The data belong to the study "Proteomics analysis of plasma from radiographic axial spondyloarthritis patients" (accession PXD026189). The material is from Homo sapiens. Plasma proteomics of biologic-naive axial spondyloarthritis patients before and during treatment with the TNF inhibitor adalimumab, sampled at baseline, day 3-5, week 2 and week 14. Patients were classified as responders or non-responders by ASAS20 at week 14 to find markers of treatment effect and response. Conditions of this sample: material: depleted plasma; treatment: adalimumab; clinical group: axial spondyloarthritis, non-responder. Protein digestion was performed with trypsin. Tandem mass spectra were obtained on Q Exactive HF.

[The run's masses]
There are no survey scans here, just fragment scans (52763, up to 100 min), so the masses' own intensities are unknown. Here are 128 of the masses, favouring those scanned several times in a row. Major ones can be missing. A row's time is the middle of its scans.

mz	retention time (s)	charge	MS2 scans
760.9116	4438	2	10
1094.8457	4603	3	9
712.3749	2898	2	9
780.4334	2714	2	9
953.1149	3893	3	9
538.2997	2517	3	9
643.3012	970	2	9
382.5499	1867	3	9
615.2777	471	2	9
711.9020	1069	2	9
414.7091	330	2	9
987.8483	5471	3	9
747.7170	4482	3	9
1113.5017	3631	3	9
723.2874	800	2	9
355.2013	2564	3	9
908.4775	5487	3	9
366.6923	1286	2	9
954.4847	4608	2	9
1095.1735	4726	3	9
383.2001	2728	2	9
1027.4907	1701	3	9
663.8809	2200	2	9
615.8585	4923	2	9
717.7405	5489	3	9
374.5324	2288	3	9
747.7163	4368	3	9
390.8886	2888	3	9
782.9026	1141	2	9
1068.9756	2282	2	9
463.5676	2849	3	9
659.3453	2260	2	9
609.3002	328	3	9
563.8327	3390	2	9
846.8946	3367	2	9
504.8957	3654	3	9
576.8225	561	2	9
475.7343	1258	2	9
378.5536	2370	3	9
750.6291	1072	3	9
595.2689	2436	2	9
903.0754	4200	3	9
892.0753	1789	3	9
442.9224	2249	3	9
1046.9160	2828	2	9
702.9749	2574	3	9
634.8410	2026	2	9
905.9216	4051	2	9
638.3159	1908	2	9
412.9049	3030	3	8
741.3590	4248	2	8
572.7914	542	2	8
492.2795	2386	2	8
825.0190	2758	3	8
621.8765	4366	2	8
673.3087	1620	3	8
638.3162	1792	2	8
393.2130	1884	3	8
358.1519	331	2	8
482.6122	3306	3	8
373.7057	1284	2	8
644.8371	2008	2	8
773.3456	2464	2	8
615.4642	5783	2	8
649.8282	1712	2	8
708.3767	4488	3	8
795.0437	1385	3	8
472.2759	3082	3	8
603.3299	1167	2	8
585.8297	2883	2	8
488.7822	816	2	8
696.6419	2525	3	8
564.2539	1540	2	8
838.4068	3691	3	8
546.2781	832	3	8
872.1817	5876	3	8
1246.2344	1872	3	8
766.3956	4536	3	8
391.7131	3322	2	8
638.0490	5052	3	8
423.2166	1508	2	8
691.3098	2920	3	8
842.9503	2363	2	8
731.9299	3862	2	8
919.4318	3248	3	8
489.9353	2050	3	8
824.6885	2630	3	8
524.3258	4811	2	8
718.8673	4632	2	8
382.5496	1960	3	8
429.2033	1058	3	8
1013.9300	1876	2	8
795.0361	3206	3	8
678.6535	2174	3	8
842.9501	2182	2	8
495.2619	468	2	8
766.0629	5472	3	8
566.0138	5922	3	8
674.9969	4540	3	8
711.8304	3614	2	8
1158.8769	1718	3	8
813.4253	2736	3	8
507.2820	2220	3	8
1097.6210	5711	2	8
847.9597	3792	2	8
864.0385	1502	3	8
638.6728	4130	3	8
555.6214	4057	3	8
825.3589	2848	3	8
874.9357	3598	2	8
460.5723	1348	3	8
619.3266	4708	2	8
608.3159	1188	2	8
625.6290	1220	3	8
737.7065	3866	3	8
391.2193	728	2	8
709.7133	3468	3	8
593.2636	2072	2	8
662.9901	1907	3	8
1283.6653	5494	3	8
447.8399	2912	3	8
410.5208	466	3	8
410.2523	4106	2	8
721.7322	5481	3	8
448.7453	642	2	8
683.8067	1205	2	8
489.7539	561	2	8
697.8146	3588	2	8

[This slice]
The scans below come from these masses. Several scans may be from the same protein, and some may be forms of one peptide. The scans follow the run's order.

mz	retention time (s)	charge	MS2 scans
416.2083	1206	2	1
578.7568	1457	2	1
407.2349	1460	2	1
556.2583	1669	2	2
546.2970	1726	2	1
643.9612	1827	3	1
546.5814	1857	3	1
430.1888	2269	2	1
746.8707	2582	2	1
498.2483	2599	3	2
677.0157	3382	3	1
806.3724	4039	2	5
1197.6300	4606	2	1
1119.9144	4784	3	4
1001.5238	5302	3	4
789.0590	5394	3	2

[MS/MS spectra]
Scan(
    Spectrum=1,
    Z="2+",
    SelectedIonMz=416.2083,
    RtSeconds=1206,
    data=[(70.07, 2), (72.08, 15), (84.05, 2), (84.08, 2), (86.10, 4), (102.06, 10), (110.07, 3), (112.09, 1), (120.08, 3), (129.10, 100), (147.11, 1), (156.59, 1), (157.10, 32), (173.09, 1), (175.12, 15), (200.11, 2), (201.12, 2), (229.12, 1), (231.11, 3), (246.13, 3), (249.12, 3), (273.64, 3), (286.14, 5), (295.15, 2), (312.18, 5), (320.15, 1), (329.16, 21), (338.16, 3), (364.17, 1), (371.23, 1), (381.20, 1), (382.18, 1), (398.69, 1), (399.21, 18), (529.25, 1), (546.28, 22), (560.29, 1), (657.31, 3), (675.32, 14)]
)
Fragment assignments: 175.12 y1, 312.18 y2, 399.21 y3, 546.28 y4, 273.64 y4^2, 675.32 y5, 338.16 y5^2, 157.10 b2, 286.14 b3, 295.15 y2-NH3, 382.18 y3-NH3, 529.25 y4-NH3, 129.10 a2, 201.12 internal-VE-CO, 229.12 internal-VE, 72.08 imm. V, 84.05 imm. E-H2O, 102.06 imm. E, 110.07 imm. H, 112.09 imm. R-NH3, 120.08 imm. F
Possible identities:
- GVEFSHR - 98%
Protein: Apolipoprotein B-100 (APOB, P04114)

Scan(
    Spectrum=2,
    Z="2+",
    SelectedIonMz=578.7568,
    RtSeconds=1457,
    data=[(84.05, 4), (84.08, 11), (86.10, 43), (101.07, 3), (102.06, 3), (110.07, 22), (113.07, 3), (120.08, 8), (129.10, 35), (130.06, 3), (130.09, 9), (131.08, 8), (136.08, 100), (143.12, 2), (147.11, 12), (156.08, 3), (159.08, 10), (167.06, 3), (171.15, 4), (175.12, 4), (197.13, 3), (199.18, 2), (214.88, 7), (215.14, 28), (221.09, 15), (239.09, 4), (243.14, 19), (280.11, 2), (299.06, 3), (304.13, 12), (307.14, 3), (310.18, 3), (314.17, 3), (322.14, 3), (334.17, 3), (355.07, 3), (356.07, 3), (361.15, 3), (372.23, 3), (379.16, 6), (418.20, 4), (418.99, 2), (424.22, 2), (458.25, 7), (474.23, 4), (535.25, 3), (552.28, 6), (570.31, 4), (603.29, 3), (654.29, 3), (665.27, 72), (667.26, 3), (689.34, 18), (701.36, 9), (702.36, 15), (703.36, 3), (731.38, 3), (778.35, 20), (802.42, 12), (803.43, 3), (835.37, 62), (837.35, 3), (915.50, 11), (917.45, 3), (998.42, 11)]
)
Fragment assignments: 418.20 y3, 665.27 y5, 778.35 y6, 835.37 y7, 998.42 y8, 159.08 b2, 322.14 b3, 379.16 b4, 304.13 b3-H2O, 361.15 b4-H2O, 474.23 b5-H2O, 131.08 a2, 221.09 internal-YG, 334.17 internal-YGL, 84.05 imm. Q-NH3, 86.10 imm. L/I, 101.07 imm. Q, 136.08 imm. Y
Possible identities:
- GTYGLSC[Carbamidomethyl]QRD - 99%
Protein: Apolipoprotein B-100 (APOB, P04114)

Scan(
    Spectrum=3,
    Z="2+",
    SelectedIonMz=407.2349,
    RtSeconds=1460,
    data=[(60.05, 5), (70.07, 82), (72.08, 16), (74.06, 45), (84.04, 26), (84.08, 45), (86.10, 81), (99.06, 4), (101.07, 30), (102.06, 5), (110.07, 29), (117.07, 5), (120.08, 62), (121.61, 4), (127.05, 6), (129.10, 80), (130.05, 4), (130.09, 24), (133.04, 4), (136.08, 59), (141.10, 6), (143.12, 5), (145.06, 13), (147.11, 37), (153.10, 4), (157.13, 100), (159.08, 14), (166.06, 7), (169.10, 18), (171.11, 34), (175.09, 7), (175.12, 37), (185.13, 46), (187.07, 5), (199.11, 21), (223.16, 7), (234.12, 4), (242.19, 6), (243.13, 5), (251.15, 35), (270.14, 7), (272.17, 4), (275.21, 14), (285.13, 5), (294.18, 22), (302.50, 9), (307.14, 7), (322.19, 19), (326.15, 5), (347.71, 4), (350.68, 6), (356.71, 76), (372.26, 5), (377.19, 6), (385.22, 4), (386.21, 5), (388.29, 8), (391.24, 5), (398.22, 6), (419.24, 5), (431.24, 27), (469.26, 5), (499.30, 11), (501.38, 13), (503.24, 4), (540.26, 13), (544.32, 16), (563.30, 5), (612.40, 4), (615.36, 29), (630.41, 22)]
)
Fragment assignments: 147.11 y1, 294.18 y2, 431.24 y3, 544.32 y4, 615.36 y5, 356.71 y6^2, 199.11 b2, 270.14 b3, 129.10 y1-H2O, 130.09 y1-NH3, 74.06 a1, 171.11 a2, 398.22 parent-H2O^2, 141.10 internal-PA-CO, 157.13 internal-AL-CO, 169.10 internal-PA, 185.13 internal-AL, 223.16 internal-LH-CO, 251.15 internal-LH, 285.13 internal-HF, 322.19 internal-ALH, 419.24 internal-PALH, 469.26 internal-ALHF, 70.07 imm. P, 84.08 imm. K-NH3, 86.10 imm. L/I, 110.07 imm. H, 120.08 imm. F
Possible identities:
- TPALHFK - 99%
Protein: Apolipoprotein B-100 (APOB, P04114)

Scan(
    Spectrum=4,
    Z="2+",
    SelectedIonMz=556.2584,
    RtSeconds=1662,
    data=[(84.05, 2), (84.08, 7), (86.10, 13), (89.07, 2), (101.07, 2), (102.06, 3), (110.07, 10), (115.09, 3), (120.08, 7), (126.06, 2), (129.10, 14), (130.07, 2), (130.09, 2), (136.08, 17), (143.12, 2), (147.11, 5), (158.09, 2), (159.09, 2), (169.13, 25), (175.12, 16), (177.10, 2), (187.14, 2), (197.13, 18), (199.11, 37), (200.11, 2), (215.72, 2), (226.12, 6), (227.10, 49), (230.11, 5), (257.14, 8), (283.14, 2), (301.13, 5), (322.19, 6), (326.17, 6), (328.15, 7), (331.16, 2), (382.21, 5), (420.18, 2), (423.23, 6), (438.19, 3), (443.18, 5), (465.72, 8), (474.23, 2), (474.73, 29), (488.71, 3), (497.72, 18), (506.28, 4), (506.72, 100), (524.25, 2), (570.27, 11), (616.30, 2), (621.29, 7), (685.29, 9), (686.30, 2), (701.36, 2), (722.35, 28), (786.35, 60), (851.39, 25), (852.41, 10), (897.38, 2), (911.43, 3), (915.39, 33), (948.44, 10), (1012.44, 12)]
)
Fragment assignments: 175.12 y1, 322.19 y2, 423.23 y3, 570.27 y4, 786.35 y6, 915.39 y7, 1012.44 y8, 506.72 y8^2, 197.13 b2, 326.17 b3, 158.09 y1-NH3, 621.29 y5-CH4SO, 722.35 y6-CH4SO, 851.39 y7-CH4SO, 897.38 y7-H2O, 948.44 y8-CH4SO, 474.73 y8-CH4SO^2, 497.72 y8-H2O^2, 169.13 a2, 199.11 internal-PQ[Deamidated]-CO, 227.10 internal-PQ[Deamidated], 328.15 internal-PQ[Deamidated]T, 443.18 internal-PQ[Deamidated]TD, 120.08 imm. F
Possible identities:
- VPQ[Deamidated]TDM[Oxidation]TFR - 99%
Protein: Apolipoprotein B-100 (APOB, P04114)

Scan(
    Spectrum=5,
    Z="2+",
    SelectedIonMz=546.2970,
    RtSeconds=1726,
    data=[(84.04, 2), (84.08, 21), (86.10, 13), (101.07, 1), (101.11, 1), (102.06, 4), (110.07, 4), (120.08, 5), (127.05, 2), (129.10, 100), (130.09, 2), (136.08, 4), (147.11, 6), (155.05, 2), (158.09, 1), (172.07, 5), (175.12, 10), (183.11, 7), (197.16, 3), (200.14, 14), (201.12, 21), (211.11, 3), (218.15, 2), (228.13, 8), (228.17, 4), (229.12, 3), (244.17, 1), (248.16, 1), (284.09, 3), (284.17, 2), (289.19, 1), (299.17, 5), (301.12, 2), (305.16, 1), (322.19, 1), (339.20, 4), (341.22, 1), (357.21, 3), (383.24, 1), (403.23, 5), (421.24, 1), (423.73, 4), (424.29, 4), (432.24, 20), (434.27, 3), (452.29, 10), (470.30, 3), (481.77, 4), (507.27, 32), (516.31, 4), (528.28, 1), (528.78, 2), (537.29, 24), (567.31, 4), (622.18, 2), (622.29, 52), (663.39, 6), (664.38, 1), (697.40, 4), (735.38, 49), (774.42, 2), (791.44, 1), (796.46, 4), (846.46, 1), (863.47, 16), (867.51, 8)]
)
Fragment assignments: 175.12 y1, 322.19 y2, 507.27 y4, 622.29 y5, 735.38 y6, 863.47 y7, 432.24 y7^2, 481.77 y8^2, 229.12 b2, 357.21 b3, 470.30 b4, 158.09 y1-NH3, 305.16 y2-NH3, 423.73 y7-NH3^2, 211.11 b2-H2O, 339.20 b3-H2O, 452.29 b4-H2O, 567.31 b5-H2O, 102.06 a1, 201.12 a2, 537.29 parent-H2O^2, 228.17 internal-VK, 301.12 internal-DGQ, 84.04 imm. E-H2O, 84.08 imm. K-NH3, 86.10 imm. L/I, 101.07 imm. Q, 101.11 imm. K, 120.08 imm. F
Possible identities:
- EVKIDGQFR - 99%
Protein: Apolipoprotein B-100 (APOB, P04114)

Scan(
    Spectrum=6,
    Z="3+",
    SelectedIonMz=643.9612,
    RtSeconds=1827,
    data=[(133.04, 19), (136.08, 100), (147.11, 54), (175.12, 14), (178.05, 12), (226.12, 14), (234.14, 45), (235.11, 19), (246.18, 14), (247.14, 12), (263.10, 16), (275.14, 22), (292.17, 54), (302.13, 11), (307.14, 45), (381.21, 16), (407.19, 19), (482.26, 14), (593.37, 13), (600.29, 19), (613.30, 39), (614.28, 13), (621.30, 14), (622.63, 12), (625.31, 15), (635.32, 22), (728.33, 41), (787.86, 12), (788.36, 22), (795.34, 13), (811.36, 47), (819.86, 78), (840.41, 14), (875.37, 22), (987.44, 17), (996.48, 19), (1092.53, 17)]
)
Fragment assignments: 147.11 y1, 234.14 y2, 381.21 y3, 482.26 y4, 613.30 y5, 728.33 y6, 875.37 y7, 819.86 y14^2, 292.17 b2, 407.19 b3, 625.31 b5, 787.86 y14-CH4SO^2, 811.36 y14-NH3^2, 275.14 b2-NH3, 235.11 internal-FS, 263.10 internal-N[Deamidated]F, 136.08 imm. Y, 788.36 y14-CH4SO^2 13C
Possible identities:
- YKN[Deamidated]FATSNKM[Oxidation]DMTFSK - 90%
- YKNFATSN[Deamidated]KM[Oxidation]DMTFSK - 5%
Protein: Apolipoprotein B-100 (APOB, P04114)

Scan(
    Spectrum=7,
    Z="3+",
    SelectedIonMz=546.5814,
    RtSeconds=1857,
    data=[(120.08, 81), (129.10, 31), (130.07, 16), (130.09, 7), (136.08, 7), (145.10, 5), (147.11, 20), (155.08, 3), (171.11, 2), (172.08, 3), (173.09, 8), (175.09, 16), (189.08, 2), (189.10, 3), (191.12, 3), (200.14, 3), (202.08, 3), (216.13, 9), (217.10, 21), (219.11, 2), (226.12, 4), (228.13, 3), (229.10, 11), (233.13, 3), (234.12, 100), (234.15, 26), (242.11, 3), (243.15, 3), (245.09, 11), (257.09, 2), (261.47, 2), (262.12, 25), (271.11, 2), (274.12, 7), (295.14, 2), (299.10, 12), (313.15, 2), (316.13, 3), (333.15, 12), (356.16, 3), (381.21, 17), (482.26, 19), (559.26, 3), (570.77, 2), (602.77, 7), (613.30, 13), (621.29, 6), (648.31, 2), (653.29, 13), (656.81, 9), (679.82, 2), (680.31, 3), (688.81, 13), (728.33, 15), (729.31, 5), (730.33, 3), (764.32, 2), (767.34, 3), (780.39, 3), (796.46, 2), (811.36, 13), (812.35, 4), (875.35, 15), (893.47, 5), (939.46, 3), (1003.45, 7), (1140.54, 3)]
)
Relative to scan 6, the neutral mass is about 292.14 Da lighter. Shared peaks include scan 6's y1, y2, y3, y4, y5, y6 and y7.
Fragment assignments: 147.11 y1, 234.15 y2, 381.21 y3, 482.26 y4, 613.30 y5, 728.33 y6, 875.35 y7, 1003.45 y8, 559.26 y9^2, 602.77 y10^2, 653.29 y11^2, 688.81 y12^2, 262.12 b2, 333.15 b3, 129.10 y1-H2O, 130.09 y1-NH3, 216.13 y2-H2O, 356.16 y6-NH3^2, 811.36 y7-CH4SO, 939.46 y8-CH4SO, 1140.54 y10-CH4SO, 570.77 y10-CH4SO^2, 621.29 y11-CH4SO^2, 656.81 y12-CH4SO^2, 679.82 y12-H2O^2, 680.31 y12-NH3^2, 245.09 b2-NH3, 316.13 b3-NH3, 234.12 a2, 145.10 internal-AT-CO, 155.08 internal-AT-H2O, 173.09 internal-AT, 189.08 internal-TS, 191.12 internal-FA-CO, 202.08 internal-SN, 219.11 internal-FA, 243.15 internal-NK, 120.08 imm. F
Possible identities:
- NFATSNKM[Oxidation]DMTFSK - 99%
Protein: Apolipoprotein B-100 (APOB, P04114)

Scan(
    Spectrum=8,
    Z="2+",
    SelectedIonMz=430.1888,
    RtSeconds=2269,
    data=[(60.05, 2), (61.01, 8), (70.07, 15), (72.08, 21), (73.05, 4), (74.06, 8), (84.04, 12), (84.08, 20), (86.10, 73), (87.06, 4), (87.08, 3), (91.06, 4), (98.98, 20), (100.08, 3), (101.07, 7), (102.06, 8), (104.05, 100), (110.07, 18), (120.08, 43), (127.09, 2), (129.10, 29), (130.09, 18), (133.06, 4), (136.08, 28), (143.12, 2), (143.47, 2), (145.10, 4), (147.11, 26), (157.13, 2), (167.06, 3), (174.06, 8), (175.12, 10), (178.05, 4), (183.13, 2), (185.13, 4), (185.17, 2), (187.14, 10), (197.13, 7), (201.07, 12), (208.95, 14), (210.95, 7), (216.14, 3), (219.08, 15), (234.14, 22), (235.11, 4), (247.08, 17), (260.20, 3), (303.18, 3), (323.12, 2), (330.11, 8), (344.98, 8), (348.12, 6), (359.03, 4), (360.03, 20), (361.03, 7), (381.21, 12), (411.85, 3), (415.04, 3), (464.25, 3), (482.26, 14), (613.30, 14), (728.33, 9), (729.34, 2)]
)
Compared with scan 7, the neutral mass is about 778.36 Da lighter. Shared peaks include scan 7's y1, y2, y3, y4, y5 and y6.
Fragment assignments: 147.11 y1, 234.14 y2, 381.21 y3, 482.26 y4, 613.30 y5, 728.33 y6, 247.08 b2, 129.10 y1-H2O, 130.09 y1-NH3, 216.14 y2-H2O, 464.25 y4-H2O, 219.08 a2, 330.11 internal-DMT-H2O, 348.12 internal-DMT, 60.05 imm. S, 74.06 imm. T, 84.08 imm. K-NH3, 104.05 imm. M, 120.08 imm. F
Possible identities:
- MDMTFSK - 99%
Protein: Apolipoprotein B-100 (APOB, P04114)

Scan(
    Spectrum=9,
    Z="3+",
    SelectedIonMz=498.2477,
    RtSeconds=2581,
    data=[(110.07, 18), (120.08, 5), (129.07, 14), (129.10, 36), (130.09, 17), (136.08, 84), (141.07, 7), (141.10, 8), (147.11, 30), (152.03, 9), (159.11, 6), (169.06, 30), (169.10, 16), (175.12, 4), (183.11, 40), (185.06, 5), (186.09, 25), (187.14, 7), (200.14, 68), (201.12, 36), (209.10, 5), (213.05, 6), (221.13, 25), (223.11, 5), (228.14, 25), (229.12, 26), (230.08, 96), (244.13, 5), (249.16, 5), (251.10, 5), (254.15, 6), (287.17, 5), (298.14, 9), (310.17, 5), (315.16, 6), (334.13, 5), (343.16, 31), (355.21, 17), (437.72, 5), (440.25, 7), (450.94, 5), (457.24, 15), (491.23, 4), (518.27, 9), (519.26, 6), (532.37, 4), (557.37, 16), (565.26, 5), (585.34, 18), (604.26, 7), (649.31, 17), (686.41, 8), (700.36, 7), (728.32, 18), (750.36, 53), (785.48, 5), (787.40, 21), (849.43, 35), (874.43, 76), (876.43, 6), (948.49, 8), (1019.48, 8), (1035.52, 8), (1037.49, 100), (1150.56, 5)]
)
Fragment assignments: 147.11 y1, 310.17 y2, 457.24 y3, 585.34 y4, 700.36 y5, 787.40 y6, 874.43 y7, 437.72 y7^2, 1037.49 y8, 1150.56 y9, 229.12 b2, 343.16 b3, 129.10 y1-H2O, 130.09 y1-NH3, 201.12 a2, 315.16 a3, 200.14 internal-NI-CO, 223.11 internal-YS-CO, 228.14 internal-NI, 230.08 internal-DN, 244.13 internal-DK, 251.10 internal-YS, 120.08 imm. F, 136.08 imm. Y
Possible identities:
- LDNIYSSDKFYK - 99%
Protein: Apolipoprotein B-100 (APOB, P04114)

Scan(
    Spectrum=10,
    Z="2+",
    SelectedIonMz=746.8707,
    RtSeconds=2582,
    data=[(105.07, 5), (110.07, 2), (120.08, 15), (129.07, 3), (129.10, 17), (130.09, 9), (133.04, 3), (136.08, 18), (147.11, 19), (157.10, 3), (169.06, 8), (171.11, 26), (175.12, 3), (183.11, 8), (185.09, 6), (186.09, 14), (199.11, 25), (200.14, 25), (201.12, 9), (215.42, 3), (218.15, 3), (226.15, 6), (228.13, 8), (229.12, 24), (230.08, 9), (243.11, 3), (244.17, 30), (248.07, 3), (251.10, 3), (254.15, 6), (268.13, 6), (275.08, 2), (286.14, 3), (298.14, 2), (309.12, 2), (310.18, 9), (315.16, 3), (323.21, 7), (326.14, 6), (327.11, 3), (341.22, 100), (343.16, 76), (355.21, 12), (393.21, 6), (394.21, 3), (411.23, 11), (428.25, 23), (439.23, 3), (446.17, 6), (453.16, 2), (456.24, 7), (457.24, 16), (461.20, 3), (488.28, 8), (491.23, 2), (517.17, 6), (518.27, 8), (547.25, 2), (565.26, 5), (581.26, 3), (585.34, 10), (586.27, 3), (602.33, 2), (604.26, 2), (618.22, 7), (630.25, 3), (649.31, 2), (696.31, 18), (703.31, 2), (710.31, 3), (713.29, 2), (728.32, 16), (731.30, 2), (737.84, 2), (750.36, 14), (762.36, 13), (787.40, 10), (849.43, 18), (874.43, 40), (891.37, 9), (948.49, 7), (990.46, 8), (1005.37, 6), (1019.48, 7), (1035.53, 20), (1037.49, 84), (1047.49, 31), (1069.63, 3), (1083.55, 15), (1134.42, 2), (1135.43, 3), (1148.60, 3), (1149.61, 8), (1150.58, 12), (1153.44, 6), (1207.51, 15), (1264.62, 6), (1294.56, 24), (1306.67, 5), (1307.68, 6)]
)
Same neutral mass as scan 9, in a different charge state and at about the same time. Recurring here: scan 9's y1, y2, y3, y4, y6, y7, y8 and y9.
Fragment assignments: 147.11 y1, 310.18 y2, 457.24 y3, 585.34 y4, 787.40 y6, 394.21 y6^2, 874.43 y7, 1037.49 y8, 1150.58 y9, 1264.62 y10, 229.12 b2, 343.16 b3, 456.24 b4, 129.10 y1-H2O, 130.09 y1-NH3, 891.37 b8-NH3, 1019.48 b9-NH3, 201.12 a2, 315.16 a3, 428.25 a4, 453.16 internal-YSSD, 120.08 imm. F, 136.08 imm. Y
Possible identities:
- LDNIYSSDKFYK - 99%
Protein: Apolipoprotein B-100 (APOB, P04114)
Likely interfering peptide: TPSC[Carbamidomethyl]GDIC[Carbamidomethyl]NFPPK, charge 2, m/z 746.83; its peaks: 199.11 b2, 244.17 y2, 286.14 b3, 341.22 y3, 446.17 b4, 488.28 y4, 602.33 y5, 618.22 b6, 762.36 y6, 1005.37 b9, 1047.49 y9, 1294.56 y11

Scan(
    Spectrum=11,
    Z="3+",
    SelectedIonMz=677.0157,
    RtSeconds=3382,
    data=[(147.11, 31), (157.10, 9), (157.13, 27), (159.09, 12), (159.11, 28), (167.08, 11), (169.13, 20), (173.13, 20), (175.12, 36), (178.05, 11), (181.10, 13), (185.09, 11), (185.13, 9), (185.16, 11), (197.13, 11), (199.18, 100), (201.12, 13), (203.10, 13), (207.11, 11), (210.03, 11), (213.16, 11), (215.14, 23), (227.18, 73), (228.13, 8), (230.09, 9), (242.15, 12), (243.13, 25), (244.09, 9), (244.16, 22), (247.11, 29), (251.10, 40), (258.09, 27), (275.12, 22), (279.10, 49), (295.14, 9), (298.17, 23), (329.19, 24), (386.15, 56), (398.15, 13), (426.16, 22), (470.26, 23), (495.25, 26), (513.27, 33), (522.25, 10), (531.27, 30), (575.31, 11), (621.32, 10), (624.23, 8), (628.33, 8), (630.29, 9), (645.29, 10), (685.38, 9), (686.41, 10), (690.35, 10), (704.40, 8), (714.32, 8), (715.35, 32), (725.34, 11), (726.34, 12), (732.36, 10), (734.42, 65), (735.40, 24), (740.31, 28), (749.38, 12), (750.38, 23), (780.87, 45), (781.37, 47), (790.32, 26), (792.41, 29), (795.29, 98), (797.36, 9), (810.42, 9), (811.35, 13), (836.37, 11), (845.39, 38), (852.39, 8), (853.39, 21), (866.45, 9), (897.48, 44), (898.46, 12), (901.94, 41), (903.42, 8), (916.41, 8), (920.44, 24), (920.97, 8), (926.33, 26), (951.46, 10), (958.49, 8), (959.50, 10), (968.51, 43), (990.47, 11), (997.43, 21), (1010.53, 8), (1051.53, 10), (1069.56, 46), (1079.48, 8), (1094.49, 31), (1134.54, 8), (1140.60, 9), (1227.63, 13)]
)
Fragment assignments: 175.12 y1, 734.42 y7, 897.48 y8, 968.51 y9, 1069.56 y10, 1140.60 y11, 1227.63 y12, 715.35 y14^2, 780.87 y15^2, 845.39 y16^2, 901.94 y17^2, 958.49 y18^2, 227.18 b2, 1051.53 y10-H2O, 836.37 y16-H2O^2, 199.18 a2, 781.37 y15^2 13C
Possible identities:
- LLLQ[Deamidated]MDSSATAYGSTVSKR - 95%
Protein: Apolipoprotein B-100 (APOB, P04114)

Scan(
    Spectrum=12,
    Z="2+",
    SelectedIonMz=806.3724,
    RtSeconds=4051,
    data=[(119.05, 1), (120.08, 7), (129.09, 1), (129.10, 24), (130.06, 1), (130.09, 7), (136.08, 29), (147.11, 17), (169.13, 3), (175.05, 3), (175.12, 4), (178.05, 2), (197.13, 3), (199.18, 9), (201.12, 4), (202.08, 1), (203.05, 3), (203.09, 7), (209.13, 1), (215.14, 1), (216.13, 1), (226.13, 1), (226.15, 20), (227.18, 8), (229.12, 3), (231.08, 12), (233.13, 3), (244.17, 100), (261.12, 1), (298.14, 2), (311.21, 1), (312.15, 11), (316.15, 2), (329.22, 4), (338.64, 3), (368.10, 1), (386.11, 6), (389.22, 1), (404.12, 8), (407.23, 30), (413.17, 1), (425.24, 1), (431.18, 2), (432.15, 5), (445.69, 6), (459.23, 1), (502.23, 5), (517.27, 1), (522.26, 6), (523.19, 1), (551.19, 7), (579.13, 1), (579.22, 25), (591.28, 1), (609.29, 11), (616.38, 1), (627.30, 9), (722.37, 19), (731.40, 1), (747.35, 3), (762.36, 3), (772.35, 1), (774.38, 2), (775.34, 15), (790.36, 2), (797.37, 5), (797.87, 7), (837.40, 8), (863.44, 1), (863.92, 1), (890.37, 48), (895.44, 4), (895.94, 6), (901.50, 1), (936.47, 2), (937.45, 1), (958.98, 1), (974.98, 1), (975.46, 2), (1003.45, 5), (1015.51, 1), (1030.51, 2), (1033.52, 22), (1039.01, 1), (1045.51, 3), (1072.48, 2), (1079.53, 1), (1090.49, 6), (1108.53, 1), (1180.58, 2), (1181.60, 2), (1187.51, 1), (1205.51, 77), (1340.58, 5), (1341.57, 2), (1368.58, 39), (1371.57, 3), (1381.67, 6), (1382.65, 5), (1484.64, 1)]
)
Fragment assignments: 147.11 y1, 244.17 y2, 407.23 y3, 522.26 y4, 609.29 y5, 722.37 y6, 837.40 y7, 936.47 y8, 1033.52 y9, 517.27 y9^2, 1180.58 y10, 231.08 b2, 432.15 b4, 579.22 b5, 775.34 b7, 890.37 b8, 1003.45 b9, 1090.49 b10, 1205.51 b11, 1368.58 b12, 129.10 y1-H2O, 130.09 y1-NH3, 226.15 y2-H2O, 389.22 y3-H2O, 591.28 y5-H2O, 1015.51 y9-H2O, 1072.48 b10-H2O, 1187.51 b11-H2O, 203.09 a2, 747.35 a7, 975.46 a9, 1340.58 a12, 797.37 parent-H2O^2, 169.13 internal-PV-CO, 197.13 internal-PV, 201.12 internal-LS, 202.08 internal-SN, 229.12 internal-DL, 233.13 internal-YP-CO, 261.12 internal-YP, 298.14 internal-DLS-H2O, 312.15 internal-PVD, 316.15 internal-DLS, 425.24 internal-PVDL, 431.18 internal-DLSD, 459.23 internal-FPVD, 627.30 internal-PVDLSD, 120.08 imm. F, 136.08 imm. Y
Possible identities:
- M[Oxidation]T[Dehydrated]SNFPVDLSDYPK - 90%
Protein: Apolipoprotein B-100 (APOB, P04114)

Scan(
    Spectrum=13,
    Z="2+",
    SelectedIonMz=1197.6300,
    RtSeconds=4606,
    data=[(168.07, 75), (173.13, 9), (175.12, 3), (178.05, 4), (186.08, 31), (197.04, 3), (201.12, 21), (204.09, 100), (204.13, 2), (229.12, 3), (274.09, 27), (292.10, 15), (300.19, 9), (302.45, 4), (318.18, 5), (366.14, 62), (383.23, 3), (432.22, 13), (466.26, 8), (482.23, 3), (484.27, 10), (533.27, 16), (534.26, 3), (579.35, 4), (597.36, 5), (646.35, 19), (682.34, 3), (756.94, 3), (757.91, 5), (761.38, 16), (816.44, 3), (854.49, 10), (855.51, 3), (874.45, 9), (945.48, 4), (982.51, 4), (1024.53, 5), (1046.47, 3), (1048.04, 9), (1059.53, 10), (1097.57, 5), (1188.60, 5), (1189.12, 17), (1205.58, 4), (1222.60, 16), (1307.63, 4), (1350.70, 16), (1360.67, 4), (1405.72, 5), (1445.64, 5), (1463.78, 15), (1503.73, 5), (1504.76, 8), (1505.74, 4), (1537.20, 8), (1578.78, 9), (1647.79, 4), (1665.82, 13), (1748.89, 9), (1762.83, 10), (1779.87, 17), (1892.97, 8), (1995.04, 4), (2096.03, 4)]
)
Fragment assignments: 204.13 y2, 318.18 y3, 432.22 y4, 533.27 y5, 646.35 y6, 761.38 y7, 874.45 y8, 945.48 y9, 1059.53 y10, 1222.60 y11, 1350.70 y12, 1463.78 y13, 1665.82 y15, 1779.87 y16, 1892.97 y17, 1048.04 y19^2, 1097.57 y20^2, 201.12 b2, 300.19 b3, 816.44 b8, 1748.89 b16, 1205.58 y11-NH3, 1762.83 y16-NH3, 383.23 b4-H2O, 484.27 b5-H2O, 597.36 b6-H2O, 173.13 a2, 1188.60 parent-H2O^2, 1189.12 parent-NH3^2, 229.12 internal-DL
Possible identities:
- SLVTTLNSDLKYNALDLTNNGK - 99%
Protein: Apolipoprotein B-100 (APOB, P04114)

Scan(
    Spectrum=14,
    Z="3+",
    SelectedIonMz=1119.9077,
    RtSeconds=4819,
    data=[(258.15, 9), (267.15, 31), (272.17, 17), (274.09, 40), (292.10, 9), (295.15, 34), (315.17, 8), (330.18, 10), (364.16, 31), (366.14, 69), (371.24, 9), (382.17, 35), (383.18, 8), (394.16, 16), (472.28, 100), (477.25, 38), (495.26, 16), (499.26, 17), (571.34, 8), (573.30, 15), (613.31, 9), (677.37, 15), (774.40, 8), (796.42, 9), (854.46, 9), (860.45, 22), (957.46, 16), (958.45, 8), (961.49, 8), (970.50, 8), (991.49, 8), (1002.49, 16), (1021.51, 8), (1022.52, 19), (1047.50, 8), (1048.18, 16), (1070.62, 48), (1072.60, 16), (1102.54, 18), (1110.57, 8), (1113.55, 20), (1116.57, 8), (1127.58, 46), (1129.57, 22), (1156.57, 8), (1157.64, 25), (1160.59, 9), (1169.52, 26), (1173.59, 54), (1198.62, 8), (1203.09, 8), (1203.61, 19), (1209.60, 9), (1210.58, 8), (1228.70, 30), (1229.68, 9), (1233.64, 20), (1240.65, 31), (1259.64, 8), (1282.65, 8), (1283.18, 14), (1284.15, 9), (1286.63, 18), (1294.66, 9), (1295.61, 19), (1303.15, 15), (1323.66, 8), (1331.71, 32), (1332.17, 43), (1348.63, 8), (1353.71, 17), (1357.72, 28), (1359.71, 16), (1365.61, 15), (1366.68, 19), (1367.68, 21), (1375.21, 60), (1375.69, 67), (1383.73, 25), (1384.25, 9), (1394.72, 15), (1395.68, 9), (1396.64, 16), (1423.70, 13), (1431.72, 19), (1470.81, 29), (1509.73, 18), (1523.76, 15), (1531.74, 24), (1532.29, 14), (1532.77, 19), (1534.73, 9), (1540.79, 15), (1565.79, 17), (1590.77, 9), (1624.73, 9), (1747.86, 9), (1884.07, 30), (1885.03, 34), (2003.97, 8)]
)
Fragment assignments: 499.26 y5, 613.31 y6, 1127.58 y11, 1240.65 y12, 677.37 y13^2, 1203.09 y23^2, 1259.64 y24^2, 1303.15 y25^2, 1375.21 y27^2, 1431.72 y28^2, 295.15 b2, 382.17 b3, 495.26 b4, 1348.63 b13, 1590.77 b15, 2003.97 b19, 1002.49 b19^2, 1110.57 y11-NH3, 1294.66 y25-NH3^2, 1366.68 y27-NH3^2, 364.16 b3-H2O, 477.25 b4-H2O, 267.15 a2, 1113.55 parent-H2O^3, 258.15 internal-LSG
Possible identities:
- FFSLLSGSLN[Deamidated]SHGLELNADILGTDKINSGAHK at M+1 - 55%
- FFSLLSGSLN[Deamidated]SHGLELN[Deamidated]ADILGTDKINSGAHK - 10%
- FFSLLSGSLN[Deamidated]SHGLELNADILGTDKIN[Deamidated]SGAHK - 5%
Protein: Apolipoprotein B-100 (APOB, P04114), if the peptide is right

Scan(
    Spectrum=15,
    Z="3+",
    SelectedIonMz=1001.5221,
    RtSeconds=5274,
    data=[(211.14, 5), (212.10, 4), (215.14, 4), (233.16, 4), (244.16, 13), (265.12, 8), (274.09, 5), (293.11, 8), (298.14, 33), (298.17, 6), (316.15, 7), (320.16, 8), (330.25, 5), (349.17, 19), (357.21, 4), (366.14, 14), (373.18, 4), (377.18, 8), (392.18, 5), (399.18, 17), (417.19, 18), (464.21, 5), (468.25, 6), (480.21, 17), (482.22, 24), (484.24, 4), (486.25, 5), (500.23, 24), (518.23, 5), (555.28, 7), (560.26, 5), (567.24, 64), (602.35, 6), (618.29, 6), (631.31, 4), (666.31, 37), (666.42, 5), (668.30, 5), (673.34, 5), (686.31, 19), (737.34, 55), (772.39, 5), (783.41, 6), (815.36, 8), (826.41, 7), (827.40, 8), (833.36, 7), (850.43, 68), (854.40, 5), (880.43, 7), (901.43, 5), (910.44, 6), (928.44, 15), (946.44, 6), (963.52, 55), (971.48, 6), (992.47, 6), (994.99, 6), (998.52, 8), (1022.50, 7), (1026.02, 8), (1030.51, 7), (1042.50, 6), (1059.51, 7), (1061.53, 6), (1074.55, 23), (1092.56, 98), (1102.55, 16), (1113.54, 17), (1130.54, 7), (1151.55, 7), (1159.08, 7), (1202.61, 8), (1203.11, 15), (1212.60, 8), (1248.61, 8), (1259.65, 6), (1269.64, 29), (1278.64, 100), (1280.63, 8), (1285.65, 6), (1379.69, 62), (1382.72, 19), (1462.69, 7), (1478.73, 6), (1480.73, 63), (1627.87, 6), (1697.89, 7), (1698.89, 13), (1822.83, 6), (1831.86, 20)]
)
Fragment assignments: 555.28 y4, 783.41 y6, 998.52 y8, 1113.54 y9, 1212.60 y10, 1269.64 y11, 1382.72 y12, 1697.89 y15, 994.99 y17^2, 1030.51 y18^2, 1102.55 y20^2, 1159.08 y21^2, 1202.61 y22^2, 357.21 b4, 486.25 b5, 468.25 b5-H2O, 1203.11 y22^2 13C, 1698.89 y15 13C
Possible identities:
- AALTELSLGSAYQAMILGVDSKN[Deamidated]IFNFK - 80%
Protein: Apolipoprotein B-100 (APOB, P04114), if the peptide is right

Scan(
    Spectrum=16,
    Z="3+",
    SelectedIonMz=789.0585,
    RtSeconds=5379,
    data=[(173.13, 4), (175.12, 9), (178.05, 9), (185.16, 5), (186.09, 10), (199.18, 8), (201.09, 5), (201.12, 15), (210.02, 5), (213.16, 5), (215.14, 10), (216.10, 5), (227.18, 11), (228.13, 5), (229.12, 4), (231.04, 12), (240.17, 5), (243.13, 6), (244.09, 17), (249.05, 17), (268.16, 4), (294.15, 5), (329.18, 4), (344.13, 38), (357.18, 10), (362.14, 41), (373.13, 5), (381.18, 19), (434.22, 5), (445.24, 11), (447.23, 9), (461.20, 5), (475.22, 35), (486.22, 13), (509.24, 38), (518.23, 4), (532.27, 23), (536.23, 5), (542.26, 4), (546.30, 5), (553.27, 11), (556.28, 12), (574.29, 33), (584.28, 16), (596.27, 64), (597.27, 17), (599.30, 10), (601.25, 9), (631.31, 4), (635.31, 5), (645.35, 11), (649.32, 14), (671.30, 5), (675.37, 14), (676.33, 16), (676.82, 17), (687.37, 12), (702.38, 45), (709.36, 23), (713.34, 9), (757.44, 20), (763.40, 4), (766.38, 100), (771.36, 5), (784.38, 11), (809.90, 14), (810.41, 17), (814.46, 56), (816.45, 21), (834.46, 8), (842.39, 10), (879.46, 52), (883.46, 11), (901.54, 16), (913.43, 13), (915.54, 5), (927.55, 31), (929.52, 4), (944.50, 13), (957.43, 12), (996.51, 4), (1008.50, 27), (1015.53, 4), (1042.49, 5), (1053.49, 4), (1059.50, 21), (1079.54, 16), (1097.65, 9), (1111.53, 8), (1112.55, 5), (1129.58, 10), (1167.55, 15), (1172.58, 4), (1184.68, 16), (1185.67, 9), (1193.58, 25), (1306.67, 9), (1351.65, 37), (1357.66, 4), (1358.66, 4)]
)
Fragment assignments: no assignments
Possible identities: no peptide assigned

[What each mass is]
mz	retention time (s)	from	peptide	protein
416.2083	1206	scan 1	GVEFSHR	APOB
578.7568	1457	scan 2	GTYGLSC[Carbamidomethyl]QRD	APOB
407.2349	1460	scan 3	TPALHFK	APOB
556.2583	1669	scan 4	VPQ[Deamidated]TDM[Oxidation]TFR	APOB
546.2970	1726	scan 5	EVKIDGQFR	APOB
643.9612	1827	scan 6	YKN[Deamidated]FATSNKM[Oxidation]DMTFSK (site uncertain)	APOB
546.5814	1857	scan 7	NFATSNKM[Oxidation]DMTFSK	APOB
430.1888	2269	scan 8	MDMTFSK	APOB
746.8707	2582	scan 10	LDNIYSSDKFYK	APOB
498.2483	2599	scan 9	LDNIYSSDKFYK	APOB
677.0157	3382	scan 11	LLLQ[Deamidated]MDSSATAYGSTVSKR	APOB
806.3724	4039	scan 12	M[Oxidation]T[Dehydrated]SNFPVDLSDYPK	APOB
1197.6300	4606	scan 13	SLVTTLNSDLKYNALDLTNNGK	APOB
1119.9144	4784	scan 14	FFSLLSGSLN[Deamidated]SHGLELNADILGTDKINSGAHK at M+1 (uncertain)	APOB, if the peptide is right
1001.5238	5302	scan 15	AALTELSLGSAYQAMILGVDSKN[Deamidated]IFNFK (uncertain)	APOB, if the peptide is right
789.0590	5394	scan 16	unknown	-

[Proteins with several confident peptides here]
- Scans 1, 2, 3, 4, 5, 6, 7, 8, 9, 10, 11, 12 and 13: 12 peptides of Apolipoprotein B-100 (APOB, P04114). These scans cover residues 1146-1164, 1189-1202, 1216-1224, 1318-1324, 1483-1491, 1499-1508, 1578-1593, 1770-1781, 1792-1813 and 1861-1867 of its 4563 residues. Scans 14 and 15 may belong here too.